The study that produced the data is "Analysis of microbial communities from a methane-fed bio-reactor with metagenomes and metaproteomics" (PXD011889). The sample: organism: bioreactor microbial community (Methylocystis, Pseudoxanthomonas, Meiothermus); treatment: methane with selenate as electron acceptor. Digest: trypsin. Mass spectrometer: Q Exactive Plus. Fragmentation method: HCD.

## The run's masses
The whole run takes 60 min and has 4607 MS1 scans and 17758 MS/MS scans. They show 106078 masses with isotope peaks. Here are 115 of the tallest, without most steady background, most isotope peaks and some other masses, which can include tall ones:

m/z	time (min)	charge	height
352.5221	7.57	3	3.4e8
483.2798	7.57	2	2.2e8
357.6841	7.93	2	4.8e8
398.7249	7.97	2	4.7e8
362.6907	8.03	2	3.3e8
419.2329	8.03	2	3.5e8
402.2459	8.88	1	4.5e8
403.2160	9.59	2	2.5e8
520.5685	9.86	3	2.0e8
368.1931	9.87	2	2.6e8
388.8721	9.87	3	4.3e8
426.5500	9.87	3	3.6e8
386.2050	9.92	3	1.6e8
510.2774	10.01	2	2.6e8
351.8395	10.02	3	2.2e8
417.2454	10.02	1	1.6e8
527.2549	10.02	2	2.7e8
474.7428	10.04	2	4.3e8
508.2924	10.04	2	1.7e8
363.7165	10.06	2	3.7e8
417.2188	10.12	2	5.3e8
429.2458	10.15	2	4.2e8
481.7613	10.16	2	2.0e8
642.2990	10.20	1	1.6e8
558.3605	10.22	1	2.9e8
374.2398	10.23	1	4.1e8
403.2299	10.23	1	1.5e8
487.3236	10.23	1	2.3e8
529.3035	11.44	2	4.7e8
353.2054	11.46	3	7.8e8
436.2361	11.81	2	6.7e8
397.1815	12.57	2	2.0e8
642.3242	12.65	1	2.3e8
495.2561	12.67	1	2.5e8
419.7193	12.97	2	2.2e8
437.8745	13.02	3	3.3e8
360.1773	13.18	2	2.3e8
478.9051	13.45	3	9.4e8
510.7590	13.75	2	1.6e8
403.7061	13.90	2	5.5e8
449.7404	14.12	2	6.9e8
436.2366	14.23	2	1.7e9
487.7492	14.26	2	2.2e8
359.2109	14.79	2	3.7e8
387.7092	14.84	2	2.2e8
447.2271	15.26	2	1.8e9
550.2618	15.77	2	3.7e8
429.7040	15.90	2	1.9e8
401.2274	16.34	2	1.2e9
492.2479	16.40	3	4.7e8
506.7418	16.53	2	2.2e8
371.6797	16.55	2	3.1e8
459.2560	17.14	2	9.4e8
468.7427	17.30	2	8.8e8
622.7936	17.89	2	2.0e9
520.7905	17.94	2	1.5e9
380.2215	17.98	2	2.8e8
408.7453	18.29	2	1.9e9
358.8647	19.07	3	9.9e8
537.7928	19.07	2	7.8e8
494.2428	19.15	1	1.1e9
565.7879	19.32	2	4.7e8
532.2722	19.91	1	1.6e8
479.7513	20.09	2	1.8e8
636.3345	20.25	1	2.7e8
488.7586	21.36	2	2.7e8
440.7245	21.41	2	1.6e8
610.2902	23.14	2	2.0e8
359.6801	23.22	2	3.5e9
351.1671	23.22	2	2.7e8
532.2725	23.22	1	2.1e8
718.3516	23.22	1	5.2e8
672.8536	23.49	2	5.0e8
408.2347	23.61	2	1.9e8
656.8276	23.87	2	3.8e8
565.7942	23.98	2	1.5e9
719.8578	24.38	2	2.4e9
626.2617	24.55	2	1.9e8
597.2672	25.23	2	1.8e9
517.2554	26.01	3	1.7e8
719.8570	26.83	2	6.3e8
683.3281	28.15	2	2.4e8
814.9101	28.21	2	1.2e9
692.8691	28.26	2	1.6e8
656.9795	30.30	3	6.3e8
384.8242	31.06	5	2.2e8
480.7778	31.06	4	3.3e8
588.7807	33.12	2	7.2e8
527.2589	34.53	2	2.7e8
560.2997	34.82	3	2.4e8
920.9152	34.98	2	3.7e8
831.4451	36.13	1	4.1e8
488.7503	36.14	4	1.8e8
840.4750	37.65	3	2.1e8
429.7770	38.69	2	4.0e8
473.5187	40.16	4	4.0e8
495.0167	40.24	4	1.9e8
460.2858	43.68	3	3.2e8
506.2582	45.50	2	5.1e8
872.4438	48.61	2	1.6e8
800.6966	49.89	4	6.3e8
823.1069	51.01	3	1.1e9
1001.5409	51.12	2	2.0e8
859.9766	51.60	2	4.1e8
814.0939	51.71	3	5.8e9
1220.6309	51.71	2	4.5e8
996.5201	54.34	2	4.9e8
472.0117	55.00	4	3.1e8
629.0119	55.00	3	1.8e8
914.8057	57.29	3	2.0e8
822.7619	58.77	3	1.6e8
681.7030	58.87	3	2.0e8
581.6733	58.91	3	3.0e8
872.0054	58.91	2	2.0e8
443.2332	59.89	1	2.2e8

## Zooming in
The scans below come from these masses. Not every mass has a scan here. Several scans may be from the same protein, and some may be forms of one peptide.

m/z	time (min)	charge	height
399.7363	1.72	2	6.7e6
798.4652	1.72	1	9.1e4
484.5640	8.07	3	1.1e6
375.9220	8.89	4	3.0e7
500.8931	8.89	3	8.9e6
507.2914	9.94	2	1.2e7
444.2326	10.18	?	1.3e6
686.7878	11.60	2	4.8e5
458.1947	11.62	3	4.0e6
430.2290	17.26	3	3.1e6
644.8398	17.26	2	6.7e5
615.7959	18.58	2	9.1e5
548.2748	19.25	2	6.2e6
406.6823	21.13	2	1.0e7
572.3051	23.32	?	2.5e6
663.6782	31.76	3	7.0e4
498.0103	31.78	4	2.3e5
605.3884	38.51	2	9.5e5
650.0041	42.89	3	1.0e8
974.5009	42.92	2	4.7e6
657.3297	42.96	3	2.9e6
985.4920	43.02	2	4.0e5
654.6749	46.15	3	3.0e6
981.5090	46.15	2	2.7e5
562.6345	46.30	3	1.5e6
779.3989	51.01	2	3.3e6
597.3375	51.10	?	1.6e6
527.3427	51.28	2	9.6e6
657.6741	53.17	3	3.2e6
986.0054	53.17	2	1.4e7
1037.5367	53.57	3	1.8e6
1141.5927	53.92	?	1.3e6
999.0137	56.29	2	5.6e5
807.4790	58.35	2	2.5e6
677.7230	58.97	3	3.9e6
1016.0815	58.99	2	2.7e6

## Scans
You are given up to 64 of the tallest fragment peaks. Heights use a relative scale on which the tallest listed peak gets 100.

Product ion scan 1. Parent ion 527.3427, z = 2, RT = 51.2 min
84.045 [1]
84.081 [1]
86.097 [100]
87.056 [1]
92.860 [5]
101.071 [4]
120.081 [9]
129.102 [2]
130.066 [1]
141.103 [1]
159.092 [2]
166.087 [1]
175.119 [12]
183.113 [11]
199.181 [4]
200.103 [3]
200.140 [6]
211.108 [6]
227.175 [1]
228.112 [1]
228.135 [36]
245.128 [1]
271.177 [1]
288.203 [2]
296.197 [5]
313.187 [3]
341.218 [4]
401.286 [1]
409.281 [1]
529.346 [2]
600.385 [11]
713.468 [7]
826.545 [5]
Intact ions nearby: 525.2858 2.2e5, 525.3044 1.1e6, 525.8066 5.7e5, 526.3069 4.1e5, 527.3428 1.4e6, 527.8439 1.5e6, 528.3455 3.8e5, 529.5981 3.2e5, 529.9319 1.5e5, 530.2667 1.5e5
Proposed peptide: LNLLAQLIR
Reliability: 99%
Fragment ions:
mz,ion
84.045,immonium Q-NH3
86.097,immonium L/I
87.056,immonium N
101.071,immonium Q
175.119,y1
199.181,int(LL-CO)
200.103,int(AQ)
200.140,a2
211.108,b2-NH3
227.175,int(LL)
228.135,b2
271.177,y2-NH3
288.203,y2
313.187,int(LAQ)
341.218,b3
401.286,y3
529.346,y4
600.385,y5
713.468,y6
826.545,y7

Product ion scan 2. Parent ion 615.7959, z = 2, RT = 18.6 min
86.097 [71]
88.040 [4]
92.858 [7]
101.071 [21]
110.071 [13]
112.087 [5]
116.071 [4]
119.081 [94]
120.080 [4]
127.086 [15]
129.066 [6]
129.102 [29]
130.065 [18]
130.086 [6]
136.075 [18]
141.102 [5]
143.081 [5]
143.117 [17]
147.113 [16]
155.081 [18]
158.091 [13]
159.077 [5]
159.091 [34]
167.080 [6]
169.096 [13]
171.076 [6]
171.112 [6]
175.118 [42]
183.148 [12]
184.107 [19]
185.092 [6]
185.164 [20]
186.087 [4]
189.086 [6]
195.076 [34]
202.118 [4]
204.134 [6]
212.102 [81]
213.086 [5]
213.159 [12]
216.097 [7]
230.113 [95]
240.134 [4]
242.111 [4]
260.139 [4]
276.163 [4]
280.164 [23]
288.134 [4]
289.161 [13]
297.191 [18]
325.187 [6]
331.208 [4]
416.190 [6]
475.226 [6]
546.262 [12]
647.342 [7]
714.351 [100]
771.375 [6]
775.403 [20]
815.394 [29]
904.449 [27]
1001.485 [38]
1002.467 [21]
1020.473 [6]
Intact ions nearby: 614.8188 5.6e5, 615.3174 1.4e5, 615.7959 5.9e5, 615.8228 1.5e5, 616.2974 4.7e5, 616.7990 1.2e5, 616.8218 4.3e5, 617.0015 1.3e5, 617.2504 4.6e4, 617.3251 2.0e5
Proposed peptide: TQWTPAAGENR
Reliability: 99%
Fragment ions:
mz,ion
101.071,immonium Q
112.087,immonium R-NH3
129.066,int(AG)
141.102,int(PA-CO)
143.081,int(AA)
158.091,y1-NH3
159.091,immonium W
169.096,int(PA)
175.118,y1
202.118,a2
212.102,b2-H2O
213.086,b2-NH3
230.113,b2
240.134,int(PAA)
260.139,int(WT-CO)
288.134,int(WT)
289.161,y2
416.190,b3
475.226,y4
546.262,y5
714.351,y7
815.394,y8
1001.485,y9

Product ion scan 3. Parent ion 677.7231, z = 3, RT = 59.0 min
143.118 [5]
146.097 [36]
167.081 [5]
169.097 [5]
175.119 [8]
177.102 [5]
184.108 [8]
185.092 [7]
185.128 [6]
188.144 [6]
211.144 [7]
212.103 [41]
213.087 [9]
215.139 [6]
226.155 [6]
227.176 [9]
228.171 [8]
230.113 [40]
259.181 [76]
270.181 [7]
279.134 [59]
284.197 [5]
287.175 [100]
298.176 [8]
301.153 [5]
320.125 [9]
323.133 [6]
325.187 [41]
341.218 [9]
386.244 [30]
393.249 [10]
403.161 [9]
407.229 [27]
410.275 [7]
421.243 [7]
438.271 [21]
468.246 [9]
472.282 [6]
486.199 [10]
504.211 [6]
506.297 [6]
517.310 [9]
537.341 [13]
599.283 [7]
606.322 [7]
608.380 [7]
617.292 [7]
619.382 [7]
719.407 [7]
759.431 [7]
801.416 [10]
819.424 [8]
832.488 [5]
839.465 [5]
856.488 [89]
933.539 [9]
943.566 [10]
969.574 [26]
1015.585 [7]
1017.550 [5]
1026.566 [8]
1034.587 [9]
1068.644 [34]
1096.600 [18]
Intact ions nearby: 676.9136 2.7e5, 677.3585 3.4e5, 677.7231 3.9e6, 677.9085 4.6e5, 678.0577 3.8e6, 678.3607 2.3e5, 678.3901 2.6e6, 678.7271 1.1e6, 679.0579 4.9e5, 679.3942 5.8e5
Proposed peptide: DGFTTLLAVVAPNLLVKPY
Reliability: 90%
Fragment ions:
mz,ion
279.134,y2
320.125,b3
403.161,b4-H2O
407.229,y3
472.282,y8++
504.211,b5-H2O
506.297,y4
617.292,b6-H2O
619.382,y5
801.416,b8-H2O
819.424,b8
943.566,y8

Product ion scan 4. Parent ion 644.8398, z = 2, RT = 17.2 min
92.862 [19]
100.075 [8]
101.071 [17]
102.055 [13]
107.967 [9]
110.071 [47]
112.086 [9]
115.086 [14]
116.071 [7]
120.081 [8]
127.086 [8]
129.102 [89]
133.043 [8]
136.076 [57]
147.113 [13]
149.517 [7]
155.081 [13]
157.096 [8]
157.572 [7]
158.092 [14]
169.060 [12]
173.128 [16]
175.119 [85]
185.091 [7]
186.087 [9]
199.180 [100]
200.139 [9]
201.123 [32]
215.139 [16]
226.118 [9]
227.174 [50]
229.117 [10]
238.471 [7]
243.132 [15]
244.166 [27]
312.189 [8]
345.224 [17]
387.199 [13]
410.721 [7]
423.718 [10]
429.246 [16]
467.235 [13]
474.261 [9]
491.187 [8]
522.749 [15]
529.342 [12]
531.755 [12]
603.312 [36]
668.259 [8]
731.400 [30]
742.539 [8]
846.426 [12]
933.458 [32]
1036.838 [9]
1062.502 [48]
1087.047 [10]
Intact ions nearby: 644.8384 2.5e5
Proposed peptide: LLESDKEELGR
Reliability: 99%
Fragment ions:
mz,ion
102.055,immonium E
112.086,immonium R-NH3
158.092,y1-NH3
175.119,y1
199.180,a2
215.139,int(LE-CO)
227.174,b2
243.132,int(LE)
345.224,y3
423.718,y7++
467.235,y8++
474.261,y4
522.749,y9-H2O++
531.755,y9++
603.312,y5
731.400,y6
846.426,y7
933.458,y8
1062.502,y9

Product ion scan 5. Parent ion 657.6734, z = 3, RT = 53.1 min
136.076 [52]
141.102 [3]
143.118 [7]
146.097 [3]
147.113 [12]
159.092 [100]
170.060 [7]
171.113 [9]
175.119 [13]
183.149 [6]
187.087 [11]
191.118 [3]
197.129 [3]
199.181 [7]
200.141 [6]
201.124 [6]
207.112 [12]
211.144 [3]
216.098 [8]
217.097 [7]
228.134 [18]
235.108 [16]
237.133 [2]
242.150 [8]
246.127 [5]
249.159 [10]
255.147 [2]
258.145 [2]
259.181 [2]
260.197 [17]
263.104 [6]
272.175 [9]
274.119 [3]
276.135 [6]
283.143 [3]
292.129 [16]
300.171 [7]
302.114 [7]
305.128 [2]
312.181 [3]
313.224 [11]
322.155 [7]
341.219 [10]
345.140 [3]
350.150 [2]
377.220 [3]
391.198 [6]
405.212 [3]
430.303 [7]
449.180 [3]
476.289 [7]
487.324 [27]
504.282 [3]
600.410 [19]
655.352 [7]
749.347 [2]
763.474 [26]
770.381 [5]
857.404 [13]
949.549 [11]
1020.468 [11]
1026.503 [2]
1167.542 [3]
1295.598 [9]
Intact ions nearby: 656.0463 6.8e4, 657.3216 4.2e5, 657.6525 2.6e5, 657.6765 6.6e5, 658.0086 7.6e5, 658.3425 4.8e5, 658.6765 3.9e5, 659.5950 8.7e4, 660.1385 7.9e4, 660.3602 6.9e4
Proposed peptide: YAGLSQEC[Carbamidomethyl]LWYIGGIIK
Reliability: 99%
Fragment ions:
mz,ion
136.076,immonium Y
143.118,int(GL-CO)
147.113,y1
159.092,immonium W
171.113,int(GL)
201.124,int(LS)
207.112,a2
216.098,int(SQ)
217.097,b2-H2O
228.134,int(IGG)
235.108,b2
242.150,int(AGL)
258.145,int(GLS)
260.197,y2
272.175,int(LW-CO)
274.119,b3-H2O
292.129,b3
300.171,int(LW)
322.155,int(WY-CO)
341.219,int(IGGI)
345.140,int(SQE)
350.150,int(WY)
377.220,a4
391.198,int(YIGG)
405.212,b4
430.303,y4
487.324,y5
600.410,y6
749.347,b7
763.474,y7
949.549,y8

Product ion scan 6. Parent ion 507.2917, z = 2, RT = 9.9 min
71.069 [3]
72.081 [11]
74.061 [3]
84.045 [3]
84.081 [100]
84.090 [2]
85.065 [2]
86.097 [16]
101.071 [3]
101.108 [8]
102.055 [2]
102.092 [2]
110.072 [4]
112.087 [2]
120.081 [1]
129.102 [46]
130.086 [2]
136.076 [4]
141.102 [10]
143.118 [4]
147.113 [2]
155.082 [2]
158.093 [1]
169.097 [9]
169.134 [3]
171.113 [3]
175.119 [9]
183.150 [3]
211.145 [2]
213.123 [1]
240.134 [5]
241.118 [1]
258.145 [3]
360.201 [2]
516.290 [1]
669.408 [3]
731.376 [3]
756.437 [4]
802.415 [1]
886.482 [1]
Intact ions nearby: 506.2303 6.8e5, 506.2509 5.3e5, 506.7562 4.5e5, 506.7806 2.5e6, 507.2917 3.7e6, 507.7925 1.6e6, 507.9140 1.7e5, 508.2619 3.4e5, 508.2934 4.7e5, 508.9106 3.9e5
Proposed peptide: KESPVLNAR
Reliability: 98%
Fragment ions:
mz,ion
72.081,immonium V
84.045,immonium E-H2O
84.081,immonium K-NH3
86.097,immonium L/I
101.108,a1
102.055,immonium E
112.087,immonium R-NH3
158.093,y1-NH3
175.119,y1
240.134,b2-H2O
241.118,b2-NH3
258.145,b2
360.201,y3
669.408,y6
756.437,y7

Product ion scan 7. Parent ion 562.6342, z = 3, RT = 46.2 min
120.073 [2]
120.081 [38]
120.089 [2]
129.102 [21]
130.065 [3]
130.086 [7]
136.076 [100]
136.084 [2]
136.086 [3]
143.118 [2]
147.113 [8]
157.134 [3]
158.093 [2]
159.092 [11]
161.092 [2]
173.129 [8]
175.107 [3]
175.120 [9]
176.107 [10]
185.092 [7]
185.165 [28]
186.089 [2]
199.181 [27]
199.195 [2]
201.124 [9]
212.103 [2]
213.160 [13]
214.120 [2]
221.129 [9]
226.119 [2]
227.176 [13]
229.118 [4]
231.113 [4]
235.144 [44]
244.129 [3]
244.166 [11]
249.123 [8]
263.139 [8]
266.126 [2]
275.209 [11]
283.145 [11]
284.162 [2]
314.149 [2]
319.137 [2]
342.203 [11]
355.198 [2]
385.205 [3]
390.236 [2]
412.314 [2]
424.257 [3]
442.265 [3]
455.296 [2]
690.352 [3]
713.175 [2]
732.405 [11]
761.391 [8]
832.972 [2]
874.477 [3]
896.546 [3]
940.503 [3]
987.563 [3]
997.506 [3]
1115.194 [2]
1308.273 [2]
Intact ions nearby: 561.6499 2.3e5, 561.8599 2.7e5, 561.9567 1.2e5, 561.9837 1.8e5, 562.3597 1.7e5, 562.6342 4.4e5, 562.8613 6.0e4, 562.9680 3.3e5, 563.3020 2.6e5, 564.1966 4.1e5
Proposed peptide: VYFTTSLLANWDKK
Reliability: 95%
Fragment ions:
mz,ion
120.081,immonium F
129.102,y1-H2O
130.086,y1-NH3
136.076,immonium Y
147.113,y1
158.093,int(AN-CO)
159.092,immonium W
173.129,int(SL-CO)
186.089,int(AN)
199.181,int(LL-CO)
201.124,int(SL)
221.129,int(FT-CO)
227.176,int(LL)
231.113,int(FT-H2O)
235.144,a2
244.129,int(DK)
249.123,int(FT)
263.139,b2
275.209,y2
390.236,y3
690.352,y5
761.391,y6
874.477,y7
987.563,y8

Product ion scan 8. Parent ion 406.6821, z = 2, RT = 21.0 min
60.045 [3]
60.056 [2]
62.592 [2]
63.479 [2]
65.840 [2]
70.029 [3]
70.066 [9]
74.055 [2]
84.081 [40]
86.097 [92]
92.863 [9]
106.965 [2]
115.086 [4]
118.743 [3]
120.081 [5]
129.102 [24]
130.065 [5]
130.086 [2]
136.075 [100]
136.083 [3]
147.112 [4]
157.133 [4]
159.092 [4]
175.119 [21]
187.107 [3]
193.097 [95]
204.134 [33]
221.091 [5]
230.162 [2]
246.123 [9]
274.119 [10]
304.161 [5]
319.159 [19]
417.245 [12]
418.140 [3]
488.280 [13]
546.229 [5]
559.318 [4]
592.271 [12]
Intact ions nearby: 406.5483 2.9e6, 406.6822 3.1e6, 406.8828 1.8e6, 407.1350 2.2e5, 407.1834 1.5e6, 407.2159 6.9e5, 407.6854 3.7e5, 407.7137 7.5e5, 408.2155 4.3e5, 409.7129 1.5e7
Proposed peptide: GYSWDGK
Reliability: 40%
Fragment ions:
mz,ion
60.045,immonium S
84.081,immonium K-NH3
129.102,y1-H2O
130.086,y1-NH3
136.075,immonium Y
147.112,y1
159.092,immonium W
187.107,y2-NH3
193.097,a2
204.134,y2
221.091,b2
246.123,int(SW-CO)
274.119,int(SW)
319.159,y3
592.271,y5

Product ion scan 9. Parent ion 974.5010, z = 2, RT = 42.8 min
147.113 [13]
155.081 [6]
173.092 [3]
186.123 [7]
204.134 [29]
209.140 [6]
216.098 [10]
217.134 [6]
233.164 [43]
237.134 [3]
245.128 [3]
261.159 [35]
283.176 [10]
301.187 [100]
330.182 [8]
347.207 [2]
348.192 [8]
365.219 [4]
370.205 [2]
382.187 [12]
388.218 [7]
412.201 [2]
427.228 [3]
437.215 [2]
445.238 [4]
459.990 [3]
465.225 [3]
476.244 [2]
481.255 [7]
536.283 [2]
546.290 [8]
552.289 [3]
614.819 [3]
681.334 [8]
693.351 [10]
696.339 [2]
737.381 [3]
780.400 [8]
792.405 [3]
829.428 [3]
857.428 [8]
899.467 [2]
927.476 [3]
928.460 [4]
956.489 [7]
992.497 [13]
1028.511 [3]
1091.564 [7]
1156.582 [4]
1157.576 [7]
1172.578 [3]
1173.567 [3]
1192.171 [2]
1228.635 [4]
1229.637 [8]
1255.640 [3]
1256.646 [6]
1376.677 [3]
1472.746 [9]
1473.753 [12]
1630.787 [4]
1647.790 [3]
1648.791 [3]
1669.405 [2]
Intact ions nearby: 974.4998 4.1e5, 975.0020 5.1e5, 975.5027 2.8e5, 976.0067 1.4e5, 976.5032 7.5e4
Proposed peptide: FLSQPFHVAEVFTGSPGK
Reliability: 99%
Fragment ions:
mz,ion
147.113,y1
155.081,int(PG)
186.123,y2-H2O
204.134,y2
209.140,int(HV-CO)
216.098,int(SQ)
217.134,int(PF-CO)
233.164,a2
237.134,int(HV)
245.128,int(PF)
261.159,b2
283.176,y3-H2O
301.187,y3
330.182,b3-H2O
348.192,b3
370.205,y4-H2O
382.187,int(PFH)
388.218,y4
427.228,y5-H2O
437.215,int(HVAE)
445.238,y5
476.244,b4
481.255,int(PFHV)
546.290,y6
552.289,int(PFHVA)
614.819,y12++
681.334,int(PFHVAE)
693.351,y7
792.405,y15-NH3++
829.428,a7
857.428,b7
956.489,b8
992.497,y10
1091.564,y11
1156.582,b10
1228.635,y12
1255.640,b11
1472.746,y14
1473.753,y14 isotope
1630.787,b15-NH3
1647.790,b15
1648.791,b15 isotope

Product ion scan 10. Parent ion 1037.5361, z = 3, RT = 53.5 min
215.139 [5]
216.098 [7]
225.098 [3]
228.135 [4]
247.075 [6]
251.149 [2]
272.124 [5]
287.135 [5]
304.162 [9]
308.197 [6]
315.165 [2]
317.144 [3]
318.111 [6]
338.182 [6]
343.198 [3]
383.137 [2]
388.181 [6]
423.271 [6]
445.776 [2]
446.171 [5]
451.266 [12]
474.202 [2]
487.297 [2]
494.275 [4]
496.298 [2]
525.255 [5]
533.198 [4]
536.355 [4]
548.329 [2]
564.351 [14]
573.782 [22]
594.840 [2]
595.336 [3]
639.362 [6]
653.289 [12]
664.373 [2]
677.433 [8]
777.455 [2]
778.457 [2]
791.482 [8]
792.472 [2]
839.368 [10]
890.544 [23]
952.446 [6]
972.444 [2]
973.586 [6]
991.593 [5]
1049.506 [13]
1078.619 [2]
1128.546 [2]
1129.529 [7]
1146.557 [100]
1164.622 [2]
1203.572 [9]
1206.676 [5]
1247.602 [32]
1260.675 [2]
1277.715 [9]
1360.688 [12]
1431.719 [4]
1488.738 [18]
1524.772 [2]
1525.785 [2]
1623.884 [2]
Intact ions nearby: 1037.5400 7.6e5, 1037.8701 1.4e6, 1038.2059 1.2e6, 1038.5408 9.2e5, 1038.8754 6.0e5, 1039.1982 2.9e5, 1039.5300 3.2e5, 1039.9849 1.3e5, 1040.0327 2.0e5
Proposed peptide: LLSHLLNVTSQAMDVGALTPPLWGYEER
Reliability: 99%
Fragment ions:
mz,ion
215.139,int(LT)
216.098,int(SQ)
225.098,int(SH)
228.135,int(LN)
247.075,int(MD)
251.149,int(HL)
272.124,int(DVG)
287.135,y2-NH3
304.162,y2
308.197,int(PPL)
315.165,int(NVT)
317.144,int(TSQ)
318.111,int(AMD)
338.182,int(LSH)
343.198,int(GALT)
388.181,int(TSQA)
423.271,a4
445.776,b8++
446.171,int(QAMD)
451.266,b4
487.297,b9-H2O++
494.275,int(PPLW)
496.298,b9++
525.255,y8++
536.355,a5
564.351,b5
573.782,y9++
594.840,b11-H2O++
595.336,b11-NH3++
639.362,b12++
653.289,y5
677.433,b6
791.482,b7
839.368,y6
890.544,b8
952.446,y7
973.586,b9-H2O
991.593,b9
1049.506,y8
1078.619,b10
1128.546,y9-H2O
1129.529,y9-NH3
1146.557,y9
1206.676,b11
1247.602,y10
1277.715,b12
1360.688,y11
1431.719,y12
1488.738,y13

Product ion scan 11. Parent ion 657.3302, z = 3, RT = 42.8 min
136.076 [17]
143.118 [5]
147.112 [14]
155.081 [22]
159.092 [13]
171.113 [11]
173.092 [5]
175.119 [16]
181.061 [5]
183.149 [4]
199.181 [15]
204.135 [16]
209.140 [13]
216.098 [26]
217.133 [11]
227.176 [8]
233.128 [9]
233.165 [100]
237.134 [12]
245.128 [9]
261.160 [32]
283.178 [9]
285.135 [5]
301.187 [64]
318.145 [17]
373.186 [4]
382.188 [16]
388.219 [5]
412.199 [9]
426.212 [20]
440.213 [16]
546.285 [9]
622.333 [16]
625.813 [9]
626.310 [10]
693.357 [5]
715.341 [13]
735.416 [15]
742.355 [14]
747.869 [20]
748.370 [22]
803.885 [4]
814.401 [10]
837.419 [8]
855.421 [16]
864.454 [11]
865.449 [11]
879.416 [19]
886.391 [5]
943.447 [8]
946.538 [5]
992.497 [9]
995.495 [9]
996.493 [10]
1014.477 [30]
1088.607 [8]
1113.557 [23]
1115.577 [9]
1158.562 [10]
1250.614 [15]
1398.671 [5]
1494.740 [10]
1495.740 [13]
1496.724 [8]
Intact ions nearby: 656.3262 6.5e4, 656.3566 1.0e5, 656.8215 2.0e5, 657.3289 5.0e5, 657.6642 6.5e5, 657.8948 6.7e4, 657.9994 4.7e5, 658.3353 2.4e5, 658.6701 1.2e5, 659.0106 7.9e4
Compared with scan 9, this peptide measures about 21.98 Da heavier. The peaks in common include scan 9's b2, y1, y2, y3, y4, y6 and y7. Shifted by that mass, divided by the ion's charge: scan 9's y10 to 1014.477, y11 to 1113.557, y12 to 1250.614, y12++ to 625.813, y14 to 1494.740.
Proposed peptide: FLSQPFHVAEVFTGSPGK plus a sodium ion in place of a proton (+21.982 Da), site not determined
Reliability: 90%
Fragment ions:
mz,ion
143.118,int(VA-CO)
147.112,y1
155.081,int(PG)
171.113,int(VA)
204.135,y2
209.140,int(HV-CO)
216.098,int(SQ)
217.133,int(PF-CO)
233.165,a2
237.134,int(HV)
245.128,int(PF)
261.160,b2
283.178,y3-H2O
285.135,int(FH)
301.187,y3
373.186,int(QPF)
382.188,int(PFH)
388.219,y4
546.285,y6
625.813,y12++
626.310,y12++ isotope
693.357,y7
747.869,y14++
748.370,y14++ isotope
855.421,y16++
943.447,y9
1014.477,y10
1113.557,y11
1250.614,y12
1494.740,y14
1495.740,y14 isotope

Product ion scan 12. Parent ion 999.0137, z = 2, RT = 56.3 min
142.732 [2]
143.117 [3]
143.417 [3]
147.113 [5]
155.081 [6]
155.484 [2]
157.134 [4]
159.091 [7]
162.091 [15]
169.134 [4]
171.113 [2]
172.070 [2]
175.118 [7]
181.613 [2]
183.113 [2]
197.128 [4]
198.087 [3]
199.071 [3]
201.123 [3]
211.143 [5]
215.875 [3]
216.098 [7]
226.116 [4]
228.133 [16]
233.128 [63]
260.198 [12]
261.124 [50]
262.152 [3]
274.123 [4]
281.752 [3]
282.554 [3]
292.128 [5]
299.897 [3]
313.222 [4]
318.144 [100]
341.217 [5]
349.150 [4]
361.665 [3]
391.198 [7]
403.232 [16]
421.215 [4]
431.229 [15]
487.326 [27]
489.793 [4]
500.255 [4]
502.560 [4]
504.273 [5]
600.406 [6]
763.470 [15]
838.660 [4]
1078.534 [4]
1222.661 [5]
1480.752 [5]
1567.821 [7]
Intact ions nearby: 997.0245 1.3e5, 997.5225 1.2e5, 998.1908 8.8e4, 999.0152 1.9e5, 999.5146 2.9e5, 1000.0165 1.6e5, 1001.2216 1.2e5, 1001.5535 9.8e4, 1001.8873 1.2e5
Against scan 5, this peptide measures about 26.01 Da heavier. Recurring here: that scan's y1, y2, y5, y6 and y7. Moved by the same mass: scan 5's b2 to 261.124, b3 to 318.144, b4 to 431.229.
Proposed peptide: [Delta:H(2)C(2)]-YAGLSQEC[Carbamidomethyl]LWYIGGIIK
Reliability: 90%
Fragment ions:
mz,ion
143.117,int(GL-CO)
147.113,y1
159.091,immonium W
162.091,a1
171.113,int(GL)
183.113,int(LS-H2O)
198.087,int(SQ-H2O)
201.123,int(LS)
216.098,int(SQ)
228.133,int(IGG)
233.128,a2
260.198,y2
261.124,b2
274.123,int(C[Carbamidomethyl]L)
318.144,b3
341.217,int(IGGI)
391.198,int(YIGG)
403.232,a4
431.229,b4
487.326,y5
500.255,b5-H2O
600.406,y6
763.470,y7
1222.661,y10

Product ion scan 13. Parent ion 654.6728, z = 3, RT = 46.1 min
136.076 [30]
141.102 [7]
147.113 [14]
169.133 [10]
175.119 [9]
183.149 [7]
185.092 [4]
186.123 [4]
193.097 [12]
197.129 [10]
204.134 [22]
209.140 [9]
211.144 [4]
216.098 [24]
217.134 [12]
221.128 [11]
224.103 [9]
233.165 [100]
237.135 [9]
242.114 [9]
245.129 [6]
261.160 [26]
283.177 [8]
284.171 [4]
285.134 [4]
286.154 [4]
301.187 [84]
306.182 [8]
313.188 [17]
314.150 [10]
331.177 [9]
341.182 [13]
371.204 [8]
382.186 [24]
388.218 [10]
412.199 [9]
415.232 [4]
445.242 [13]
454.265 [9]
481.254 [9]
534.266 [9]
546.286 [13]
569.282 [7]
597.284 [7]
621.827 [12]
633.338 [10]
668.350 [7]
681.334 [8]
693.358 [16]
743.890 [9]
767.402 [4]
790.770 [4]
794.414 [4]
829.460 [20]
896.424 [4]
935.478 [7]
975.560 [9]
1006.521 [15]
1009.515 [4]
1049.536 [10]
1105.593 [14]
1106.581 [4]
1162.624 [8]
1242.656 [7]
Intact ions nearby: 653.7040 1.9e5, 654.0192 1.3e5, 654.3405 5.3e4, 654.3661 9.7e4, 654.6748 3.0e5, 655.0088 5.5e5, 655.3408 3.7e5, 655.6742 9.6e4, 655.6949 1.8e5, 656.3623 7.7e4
Compared with scan 9, this peptide measures about 14.01 Da heavier. The peaks in common include that scan's b2, y1, y2, y3, y4, y5, y6 and y7. Moved by the same mass, divided by the ion's charge: scan 9's y10 to 1006.521, y11 to 1105.593, y12 to 1242.656, y12++ to 621.827.
Proposed peptide: FLSQPFHVAE[Methyl]VFTGSPGK
Reliability: 90%
Fragment ions:
mz,ion
147.113,y1
185.092,int(SP)
186.123,y2-H2O
204.134,y2
209.140,int(HV-CO)
216.098,int(SQ)
217.134,int(PF-CO)
224.103,int(GSP-H2O)
233.165,a2
237.135,int(HV)
242.114,int(GSP)
245.129,int(PF)
261.160,b2
283.177,y3-H2O
285.134,int(FH)
301.187,y3
382.186,int(PFH)
388.218,y4
445.242,y5
481.254,int(PFHV)
546.286,y6
621.827,y12++
693.358,y7
743.890,y14++
935.478,y9
1006.521,y10
1009.515,b9-H2O
1105.593,y11
1242.656,y12

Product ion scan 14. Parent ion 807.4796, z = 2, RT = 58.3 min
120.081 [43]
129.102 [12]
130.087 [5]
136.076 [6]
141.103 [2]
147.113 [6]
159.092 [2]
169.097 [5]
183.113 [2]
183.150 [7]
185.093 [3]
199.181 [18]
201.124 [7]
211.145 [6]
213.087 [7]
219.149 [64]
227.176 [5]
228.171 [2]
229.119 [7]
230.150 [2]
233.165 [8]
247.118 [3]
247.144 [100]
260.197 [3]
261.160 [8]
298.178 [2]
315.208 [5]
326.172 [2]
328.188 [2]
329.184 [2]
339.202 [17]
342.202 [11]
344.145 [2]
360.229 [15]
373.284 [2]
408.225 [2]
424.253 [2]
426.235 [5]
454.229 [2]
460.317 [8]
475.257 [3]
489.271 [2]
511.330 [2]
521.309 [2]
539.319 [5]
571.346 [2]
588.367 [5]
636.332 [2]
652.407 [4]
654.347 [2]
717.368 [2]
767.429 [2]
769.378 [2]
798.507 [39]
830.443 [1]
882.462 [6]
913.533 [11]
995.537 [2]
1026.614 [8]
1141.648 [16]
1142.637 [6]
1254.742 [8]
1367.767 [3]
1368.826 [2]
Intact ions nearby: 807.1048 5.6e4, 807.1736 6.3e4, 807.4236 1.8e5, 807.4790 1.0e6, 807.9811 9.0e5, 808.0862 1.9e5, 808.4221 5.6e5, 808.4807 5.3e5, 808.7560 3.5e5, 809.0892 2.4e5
Proposed peptide: VFIIDLDPLQTLVK
Reliability: 99%
Fragment ions:
mz,ion
120.081,immonium F
129.102,y1-H2O
130.087,y1-NH3
147.113,y1
183.150,int(PL-CO)
185.093,int(DP-CO)
199.181,int(II-CO)
201.124,int(ID-CO)
211.145,int(PL)
213.087,int(DP)
219.149,a2
227.176,int(II)
228.171,y2-H2O
229.119,int(ID)
233.165,int(FI-CO)
247.144,b2
261.160,int(FI)
326.172,int(LDP)
339.202,int(PLQ)
342.202,int(IID)
344.145,int(DLD)
360.229,b3
454.229,int(DPLQ)
460.317,y4
489.271,int(FIID)
571.346,y5-NH3
588.367,y5
652.407,int(PLQTLV)
798.507,y7
913.533,y8
1026.614,y9
1141.648,y10
1254.742,y11

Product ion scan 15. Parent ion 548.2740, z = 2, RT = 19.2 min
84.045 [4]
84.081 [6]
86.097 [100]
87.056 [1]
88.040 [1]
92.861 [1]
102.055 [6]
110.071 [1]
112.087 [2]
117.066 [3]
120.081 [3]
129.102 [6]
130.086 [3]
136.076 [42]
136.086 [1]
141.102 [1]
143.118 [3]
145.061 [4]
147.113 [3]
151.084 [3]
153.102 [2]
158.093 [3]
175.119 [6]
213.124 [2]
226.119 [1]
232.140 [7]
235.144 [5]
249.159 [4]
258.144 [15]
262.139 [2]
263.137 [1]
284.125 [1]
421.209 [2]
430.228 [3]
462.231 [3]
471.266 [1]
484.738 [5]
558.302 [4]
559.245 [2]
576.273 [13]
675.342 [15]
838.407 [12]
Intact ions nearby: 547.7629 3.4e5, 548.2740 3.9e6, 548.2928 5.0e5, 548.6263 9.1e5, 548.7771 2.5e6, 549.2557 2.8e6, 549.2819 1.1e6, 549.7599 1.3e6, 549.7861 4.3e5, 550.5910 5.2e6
Proposed peptide: SGLYVNTEGR
Reliability: 99%
Fragment ions:
mz,ion
84.045,immonium E-H2O
86.097,immonium L/I
87.056,immonium N
102.055,immonium E
112.087,immonium R-NH3
117.066,a2
136.076,immonium Y
145.061,b2
158.093,y1-NH3
175.119,y1
232.140,y2
235.144,int(YV-CO)
258.144,b3
263.137,int(YV)
421.209,b4
462.231,y4
559.245,y5-NH3
576.273,y5
675.342,y6
838.407,y7

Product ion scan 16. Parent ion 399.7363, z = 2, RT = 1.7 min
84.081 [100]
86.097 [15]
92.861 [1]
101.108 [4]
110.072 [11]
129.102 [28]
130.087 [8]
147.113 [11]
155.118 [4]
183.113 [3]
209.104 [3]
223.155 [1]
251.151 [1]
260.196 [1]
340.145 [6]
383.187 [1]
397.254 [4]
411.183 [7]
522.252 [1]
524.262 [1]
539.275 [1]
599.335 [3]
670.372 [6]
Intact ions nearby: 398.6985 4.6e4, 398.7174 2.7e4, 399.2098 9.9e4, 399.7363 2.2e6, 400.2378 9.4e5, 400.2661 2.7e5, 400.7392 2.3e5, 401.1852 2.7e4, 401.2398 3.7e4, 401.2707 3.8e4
Proposed peptide: KAMAHIK
Reliability: 99%
Fragment ions:
mz,ion
84.081,immonium K-NH3
86.097,immonium L/I
101.108,a1
110.072,immonium H
129.102,y1-H2O
130.087,y1-NH3
147.113,y1
183.113,b2-NH3
260.196,y2
340.145,int(MAH)
397.254,y3
411.183,int(AMAH)
522.252,b5-NH3
539.275,b5
599.335,y5
670.372,y6

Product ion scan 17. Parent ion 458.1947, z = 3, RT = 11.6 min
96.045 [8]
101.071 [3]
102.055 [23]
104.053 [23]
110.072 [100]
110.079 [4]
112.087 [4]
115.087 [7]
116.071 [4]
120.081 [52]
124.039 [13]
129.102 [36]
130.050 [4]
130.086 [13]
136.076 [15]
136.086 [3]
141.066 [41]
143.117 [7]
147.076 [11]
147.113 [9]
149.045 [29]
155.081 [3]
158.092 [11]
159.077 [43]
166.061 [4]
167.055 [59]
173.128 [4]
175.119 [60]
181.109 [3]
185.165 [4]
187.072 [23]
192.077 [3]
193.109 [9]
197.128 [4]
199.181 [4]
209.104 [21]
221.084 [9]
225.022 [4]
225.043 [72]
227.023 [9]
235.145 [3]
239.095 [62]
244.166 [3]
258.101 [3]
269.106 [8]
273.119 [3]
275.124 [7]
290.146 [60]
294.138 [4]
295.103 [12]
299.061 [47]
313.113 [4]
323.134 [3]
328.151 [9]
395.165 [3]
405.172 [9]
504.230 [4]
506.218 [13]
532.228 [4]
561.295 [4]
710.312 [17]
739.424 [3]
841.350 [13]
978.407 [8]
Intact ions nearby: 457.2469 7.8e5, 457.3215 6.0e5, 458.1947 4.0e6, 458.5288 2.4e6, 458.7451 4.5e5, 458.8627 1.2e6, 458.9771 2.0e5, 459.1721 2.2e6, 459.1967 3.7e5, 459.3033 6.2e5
Proposed peptide: GEAHHMGFTDDR
Reliability: 99%
Fragment ions:
mz,ion
102.055,immonium E
104.053,immonium M
110.072,immonium H
112.087,immonium R-NH3
120.081,immonium F
158.092,y1-NH3
159.077,a2
175.119,y1
181.109,int(AH-CO)
187.072,b2
209.104,int(AH)
269.106,int(HM)
273.119,y2-NH3
275.124,int(HH)
290.146,y2
323.134,b6-H2O++
395.165,b4
405.172,y3
504.230,a5
506.218,y4
532.228,b5
710.312,y6
841.350,y7
978.407,y8

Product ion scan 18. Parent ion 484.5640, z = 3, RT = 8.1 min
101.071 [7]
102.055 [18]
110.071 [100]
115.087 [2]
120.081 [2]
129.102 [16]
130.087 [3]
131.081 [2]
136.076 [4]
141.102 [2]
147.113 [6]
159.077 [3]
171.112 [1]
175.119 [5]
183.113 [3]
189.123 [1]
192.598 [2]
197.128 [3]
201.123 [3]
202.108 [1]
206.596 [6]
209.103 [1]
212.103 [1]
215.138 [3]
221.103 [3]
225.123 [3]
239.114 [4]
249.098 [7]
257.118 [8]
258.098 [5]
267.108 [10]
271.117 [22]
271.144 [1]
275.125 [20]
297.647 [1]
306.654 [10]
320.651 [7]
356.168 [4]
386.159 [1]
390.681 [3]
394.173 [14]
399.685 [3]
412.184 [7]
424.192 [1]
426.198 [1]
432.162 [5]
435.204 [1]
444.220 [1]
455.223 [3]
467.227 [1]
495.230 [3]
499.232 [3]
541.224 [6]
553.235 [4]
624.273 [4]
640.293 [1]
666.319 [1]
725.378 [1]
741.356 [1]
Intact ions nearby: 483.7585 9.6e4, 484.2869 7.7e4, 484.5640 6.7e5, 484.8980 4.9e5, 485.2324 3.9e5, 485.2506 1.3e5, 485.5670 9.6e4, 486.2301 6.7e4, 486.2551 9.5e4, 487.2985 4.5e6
Proposed peptide: HHHEVASAQHELG
Reliability: 99%
Fragment ions:
mz,ion
101.071,immonium Q
102.055,immonium E
110.071,immonium H
131.081,int(AS-CO)
159.077,int(AS)
171.112,y2-H2O
189.123,y2
206.596,b3++
239.114,int(HE-CO)
249.098,int(HE-H2O)
257.118,b2-H2O
267.108,int(HE)
271.117,b4++
275.125,b2
320.651,b5++
356.168,b6++
390.681,b7-H2O++
394.173,b3-H2O
399.685,b7++
412.184,b3
424.192,int(SAQH)
426.198,b8-H2O++
435.204,b8++
455.223,y4
499.232,b9++
541.224,b4
640.293,b5
741.356,y7

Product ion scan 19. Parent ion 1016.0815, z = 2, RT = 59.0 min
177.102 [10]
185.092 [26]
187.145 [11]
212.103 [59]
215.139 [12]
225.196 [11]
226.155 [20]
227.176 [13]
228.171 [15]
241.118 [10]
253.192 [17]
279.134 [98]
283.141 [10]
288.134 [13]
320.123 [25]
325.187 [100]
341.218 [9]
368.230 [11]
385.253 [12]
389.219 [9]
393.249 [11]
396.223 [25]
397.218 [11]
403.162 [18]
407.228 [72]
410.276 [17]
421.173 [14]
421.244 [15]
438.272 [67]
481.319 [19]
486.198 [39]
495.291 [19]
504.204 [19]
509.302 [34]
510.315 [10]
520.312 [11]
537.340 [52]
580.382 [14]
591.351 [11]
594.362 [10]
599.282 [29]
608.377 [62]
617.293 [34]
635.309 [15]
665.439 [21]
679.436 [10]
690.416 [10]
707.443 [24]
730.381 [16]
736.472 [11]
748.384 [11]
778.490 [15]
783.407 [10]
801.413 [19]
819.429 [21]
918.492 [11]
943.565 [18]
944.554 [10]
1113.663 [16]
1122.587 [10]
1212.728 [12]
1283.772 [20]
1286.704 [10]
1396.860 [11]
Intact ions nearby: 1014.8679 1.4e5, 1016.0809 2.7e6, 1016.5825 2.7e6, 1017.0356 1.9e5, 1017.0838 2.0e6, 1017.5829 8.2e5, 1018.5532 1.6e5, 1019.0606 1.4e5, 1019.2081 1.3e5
The same neutral mass as scan 3, in a different charge state and at about the same time. Shared peaks include scan 3's b3, b8, y2, y3 and y8.
Proposed peptide: DGFTTLLAVVAPNLLVKPY
Reliability: 98%
Fragment ions:
mz,ion
279.134,y2
283.141,int(APN)
320.123,b3
325.187,int(PNL)
341.218,int(NLL)
389.219,y3-H2O
396.223,int(APNL)
403.162,b4-H2O
407.228,y3
421.173,b4
438.272,int(PNLL)
504.204,b5-H2O
537.340,int(PNLLV)
617.293,b6-H2O
635.309,b6
665.439,int(PNLLVK)
690.416,y13-NH3++
730.381,b7-H2O
748.384,b7
801.413,b8-H2O
819.429,b8
918.492,b9
943.565,y8
1113.663,y10
1212.728,y11
1283.772,y12
1396.860,y13

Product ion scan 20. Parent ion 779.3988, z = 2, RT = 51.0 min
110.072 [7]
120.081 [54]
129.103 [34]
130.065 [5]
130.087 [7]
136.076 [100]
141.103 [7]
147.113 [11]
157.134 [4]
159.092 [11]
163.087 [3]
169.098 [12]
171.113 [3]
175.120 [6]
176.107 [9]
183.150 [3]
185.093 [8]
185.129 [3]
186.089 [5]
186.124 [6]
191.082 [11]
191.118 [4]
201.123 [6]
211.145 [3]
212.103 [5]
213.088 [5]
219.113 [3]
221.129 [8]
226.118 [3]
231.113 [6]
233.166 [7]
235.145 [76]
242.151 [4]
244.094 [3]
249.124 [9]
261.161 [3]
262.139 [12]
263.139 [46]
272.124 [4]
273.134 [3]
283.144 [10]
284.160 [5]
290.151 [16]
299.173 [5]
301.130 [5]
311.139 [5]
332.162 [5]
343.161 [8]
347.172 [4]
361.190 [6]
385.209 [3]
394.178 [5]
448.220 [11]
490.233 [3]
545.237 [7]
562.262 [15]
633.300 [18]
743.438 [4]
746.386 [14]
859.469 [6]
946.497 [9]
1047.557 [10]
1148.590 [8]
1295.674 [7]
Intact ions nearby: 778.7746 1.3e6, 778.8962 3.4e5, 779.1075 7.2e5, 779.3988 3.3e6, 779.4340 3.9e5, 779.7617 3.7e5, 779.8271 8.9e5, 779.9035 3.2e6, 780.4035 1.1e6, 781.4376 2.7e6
Relative to scan 7, the neutral mass is about 128.10 Da lighter. Shared peaks include that scan's b2 and y1. Moved by the same mass: that scan's y3 to 262.139 (y2 here), y5 to 562.262 (y4 here), y6 to 633.300 (y5 here), y7 to 746.386 (y6 here), y8 to 859.469 (y7 here).
Proposed peptide: VYFTTSLLANWDK
Reliability: 99%
Fragment ions:
mz,ion
120.081,immonium F
129.103,y1-H2O
130.087,y1-NH3
136.076,immonium Y
147.113,y1
157.134,int(LA-CO)
159.092,immonium W
185.129,int(LA)
186.089,int(AN)
201.123,int(SL)
221.129,int(FT-CO)
231.113,int(FT-H2O)
235.145,a2
249.124,int(FT)
262.139,y2
263.139,b2
273.134,int(NW-CO)
283.144,int(YF-CO)
299.173,int(LAN)
301.130,int(NW)
311.139,int(YF)
448.220,y3
545.237,y4-NH3
562.262,y4
633.300,y5
746.386,y6
859.469,y7
946.497,y8
1047.557,y9
1148.590,y10
1295.674,y11

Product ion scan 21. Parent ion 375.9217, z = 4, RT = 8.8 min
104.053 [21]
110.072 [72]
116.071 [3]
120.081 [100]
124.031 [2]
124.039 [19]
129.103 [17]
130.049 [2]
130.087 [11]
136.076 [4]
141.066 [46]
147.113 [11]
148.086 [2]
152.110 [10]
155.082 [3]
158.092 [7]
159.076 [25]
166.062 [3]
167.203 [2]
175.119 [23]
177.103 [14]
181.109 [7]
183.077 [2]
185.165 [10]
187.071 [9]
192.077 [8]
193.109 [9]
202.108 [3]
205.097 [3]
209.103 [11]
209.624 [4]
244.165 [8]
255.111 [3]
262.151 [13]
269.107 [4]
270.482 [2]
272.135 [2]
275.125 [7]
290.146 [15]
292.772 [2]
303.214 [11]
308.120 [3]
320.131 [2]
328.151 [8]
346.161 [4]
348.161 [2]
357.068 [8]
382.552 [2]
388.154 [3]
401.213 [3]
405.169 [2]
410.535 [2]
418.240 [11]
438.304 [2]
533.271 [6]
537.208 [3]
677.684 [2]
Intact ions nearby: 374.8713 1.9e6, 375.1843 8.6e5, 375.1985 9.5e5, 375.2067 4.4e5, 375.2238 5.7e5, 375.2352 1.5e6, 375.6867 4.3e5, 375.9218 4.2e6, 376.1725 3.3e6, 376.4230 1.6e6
Against scan 17, the neutral mass is about 128.10 Da heavier. Recurring here: scan 17's b2. Moved by the same mass: that scan's y1 to 303.214 (y2 here), y2 to 418.240 (y3 here), y3 to 533.271 (y4 here).
Proposed peptide: GEAHHMGFTDDRK
Reliability: 90%
Fragment ions:
mz,ion
104.053,immonium M
110.072,immonium H
120.081,immonium F
129.103,y1-H2O
130.087,y1-NH3
147.113,y1
152.110,y2++
159.076,a2
177.103,int(GF-CO)
181.109,int(AH-CO)
187.071,b2
205.097,int(GF)
209.103,int(AH)
209.624,y3++
269.107,int(HM)
272.135,int(DR)
275.125,int(HH)
303.214,y2
346.161,int(AHH)
401.213,y3-NH3
418.240,y3
533.271,y4

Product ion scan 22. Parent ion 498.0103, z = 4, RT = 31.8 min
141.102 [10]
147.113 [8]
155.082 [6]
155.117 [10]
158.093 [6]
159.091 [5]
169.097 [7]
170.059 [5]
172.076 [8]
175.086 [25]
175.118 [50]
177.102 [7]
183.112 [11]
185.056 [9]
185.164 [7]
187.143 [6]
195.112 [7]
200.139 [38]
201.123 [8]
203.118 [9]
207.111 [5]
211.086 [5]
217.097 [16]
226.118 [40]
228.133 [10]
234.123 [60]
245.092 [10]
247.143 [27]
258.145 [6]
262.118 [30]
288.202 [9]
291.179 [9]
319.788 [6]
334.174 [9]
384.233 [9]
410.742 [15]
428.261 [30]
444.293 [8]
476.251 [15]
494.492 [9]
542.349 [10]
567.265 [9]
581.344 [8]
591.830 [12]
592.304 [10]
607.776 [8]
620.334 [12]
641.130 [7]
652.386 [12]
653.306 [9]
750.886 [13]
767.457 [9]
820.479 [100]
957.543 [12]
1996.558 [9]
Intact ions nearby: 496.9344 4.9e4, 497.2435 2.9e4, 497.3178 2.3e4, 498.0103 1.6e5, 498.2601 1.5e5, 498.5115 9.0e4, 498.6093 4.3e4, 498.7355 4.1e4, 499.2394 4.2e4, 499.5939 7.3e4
Proposed peptide: NFNINFGPQHPAAHGVLR
Reliability: 99%
Fragment ions:
mz,ion
141.102,int(PA-CO)
155.082,int(GP)
158.093,y1-NH3
169.097,int(PA)
175.118,y1
200.139,int(NI-CO)
226.118,int(PQ)
228.133,int(NI)
234.123,a2
245.092,b2-NH3
262.118,b2
288.202,y2
291.179,y5++
410.742,y8++
444.293,y4
581.344,y5
591.830,y11++
620.334,y12++
652.386,y6
750.886,y14++
820.479,y8
957.543,y9

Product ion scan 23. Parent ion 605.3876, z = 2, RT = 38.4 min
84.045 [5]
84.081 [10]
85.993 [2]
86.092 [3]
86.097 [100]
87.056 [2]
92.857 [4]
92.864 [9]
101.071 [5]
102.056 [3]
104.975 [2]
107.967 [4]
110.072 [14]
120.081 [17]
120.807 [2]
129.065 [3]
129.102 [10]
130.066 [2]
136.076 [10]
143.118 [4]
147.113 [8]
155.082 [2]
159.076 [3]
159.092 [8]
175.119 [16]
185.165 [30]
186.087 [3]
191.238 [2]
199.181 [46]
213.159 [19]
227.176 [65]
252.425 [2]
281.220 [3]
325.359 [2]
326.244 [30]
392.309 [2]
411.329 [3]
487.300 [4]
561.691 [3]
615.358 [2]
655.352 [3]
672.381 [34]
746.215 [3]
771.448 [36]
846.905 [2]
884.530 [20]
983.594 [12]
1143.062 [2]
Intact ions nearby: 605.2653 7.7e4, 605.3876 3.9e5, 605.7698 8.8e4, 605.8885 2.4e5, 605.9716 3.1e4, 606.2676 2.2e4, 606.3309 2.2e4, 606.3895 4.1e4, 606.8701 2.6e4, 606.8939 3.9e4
Proposed peptide: LLVIVGQGALAR
Reliability: 99%
Fragment ions:
mz,ion
84.045,immonium Q-NH3
86.097,immonium L/I
101.071,immonium Q
129.065,int(GA)
175.119,y1
185.165,int(LV-CO)
186.087,int(GQ)
199.181,a2
213.159,int(LV)
227.176,b2
326.244,b3
487.300,y5
615.358,y6
655.352,y7-NH3
672.381,y7
771.448,y8
884.530,y9
983.594,y10

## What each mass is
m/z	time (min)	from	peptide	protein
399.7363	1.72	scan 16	KAMAHIK	glnA
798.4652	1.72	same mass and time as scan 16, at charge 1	KAMAHIK	glnA
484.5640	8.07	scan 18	HHHEVASAQHELG	glnA
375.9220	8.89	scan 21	GEAHHMGFTDDRK	Methanethiol oxidase (A0ABX6EF99)
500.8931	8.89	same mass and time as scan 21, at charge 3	GEAHHMGFTDDRK	Methanethiol oxidase (A0ABX6EF99)
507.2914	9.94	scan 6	KESPVLNAR	NADH-quinone oxidoreductase (A0A9W6LRK9)
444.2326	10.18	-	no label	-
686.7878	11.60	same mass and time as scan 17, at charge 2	GEAHHMGFTDDR	Methanethiol oxidase (A0ABX6EF99)
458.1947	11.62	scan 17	GEAHHMGFTDDR	Methanethiol oxidase (A0ABX6EF99)
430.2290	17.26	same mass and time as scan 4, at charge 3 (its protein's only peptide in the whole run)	LLESDKEELGR	Chromosome segregation ATPase (A0A9W6GW46) (rests on one peptide)
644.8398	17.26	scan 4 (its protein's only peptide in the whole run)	LLESDKEELGR	Chromosome segregation ATPase (A0A9W6GW46) (rests on one peptide)
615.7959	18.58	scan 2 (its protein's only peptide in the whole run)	TQWTPAAGENR	ileS (rests on one peptide)
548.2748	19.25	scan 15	SGLYVNTEGR	NADH-quinone oxidoreductase (A0A9W6LRK9)
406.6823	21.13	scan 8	GYSWDGK (only a guess)	Methanethiol oxidase (A0ABX6EF99), if the peptide is right
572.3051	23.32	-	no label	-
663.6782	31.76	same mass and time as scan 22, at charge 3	NFNINFGPQHPAAHGVLR	nuoD
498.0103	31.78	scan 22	NFNINFGPQHPAAHGVLR	nuoD
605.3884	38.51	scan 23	LLVIVGQGALAR	a variant or close relative of NADH-quinone oxidoreductase (A0A9W6LRK9)
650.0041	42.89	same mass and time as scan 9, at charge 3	FLSQPFHVAEVFTGSPGK	atpD
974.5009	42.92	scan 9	FLSQPFHVAEVFTGSPGK	atpD
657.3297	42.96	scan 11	FLSQPFHVAEVFTGSPGK with a sodium ion in place of a proton (+21.982 Da); the site is not settled	atpD
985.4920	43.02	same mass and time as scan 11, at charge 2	FLSQPFHVAEVFTGSPGK + a sodium ion in place of a proton (+21.982 Da) (site open)	atpD
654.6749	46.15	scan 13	FLSQPFHVAE[Methyl]VFTGSPGK	atpD
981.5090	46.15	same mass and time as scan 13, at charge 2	FLSQPFHVAE[Methyl]VFTGSPGK	atpD
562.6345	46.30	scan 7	VYFTTSLLANWDKK	Methanethiol oxidase (A0ABX6EF99)
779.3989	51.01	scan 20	VYFTTSLLANWDK	Methanethiol oxidase (A0ABX6EF99)
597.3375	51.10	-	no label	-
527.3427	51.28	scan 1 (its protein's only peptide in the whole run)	LNLLAQLIR	rplV (rests on one peptide)
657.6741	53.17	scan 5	YAGLSQEC[Carbamidomethyl]LWYIGGIIK	glnA
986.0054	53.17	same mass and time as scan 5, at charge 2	YAGLSQEC[Carbamidomethyl]LWYIGGIIK	glnA
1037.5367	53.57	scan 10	LLSHLLNVTSQAMDVGALTPPLWGYEER	nuoD
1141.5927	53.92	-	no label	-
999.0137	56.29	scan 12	[Delta:H(2)C(2)]-YAGLSQEC[Carbamidomethyl]LWYIGGIIK	glnA
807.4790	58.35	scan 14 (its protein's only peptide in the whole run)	VFIIDLDPLQTLVK	ParA family protein (A0ABX6EJY6) (rests on one peptide)
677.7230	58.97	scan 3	DGFTTLLAVVAPNLLVKPY	fae
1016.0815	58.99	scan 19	DGFTTLLAVVAPNLLVKPY	fae

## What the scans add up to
- Scans 5, 12, 16 and 18: 3 peptides of Glutamine synthetase (glnA, A0A9W6GT21, Methylocystis echinoides). These scans cover residues 140-146, 239-251 and 316-332 of its 497 residues.
- Scans 6, 15 and 23: 3 peptides of NADH-quinone oxidoreductase (LMG27198_15030, A0A9W6LRK9, Methylocystis echinoides) or of its close relatives.
- Scans 7, 17, 20 and 21: 4 peptides of Methanethiol oxidase (F7D13_05165, A0ABX6EF99, Methylocystis rosea). These scans cover residues 86-98 and 365-378 of its 427 residues. Scan 8 may belong here too.
- Scans 10 and 22: 2 peptides of NADH-quinone oxidoreductase subunit D (nuoD, A0ABX6EFX7, Methylocystis rosea). These scans cover residues 18-35 and 119-146 of its 406 residues.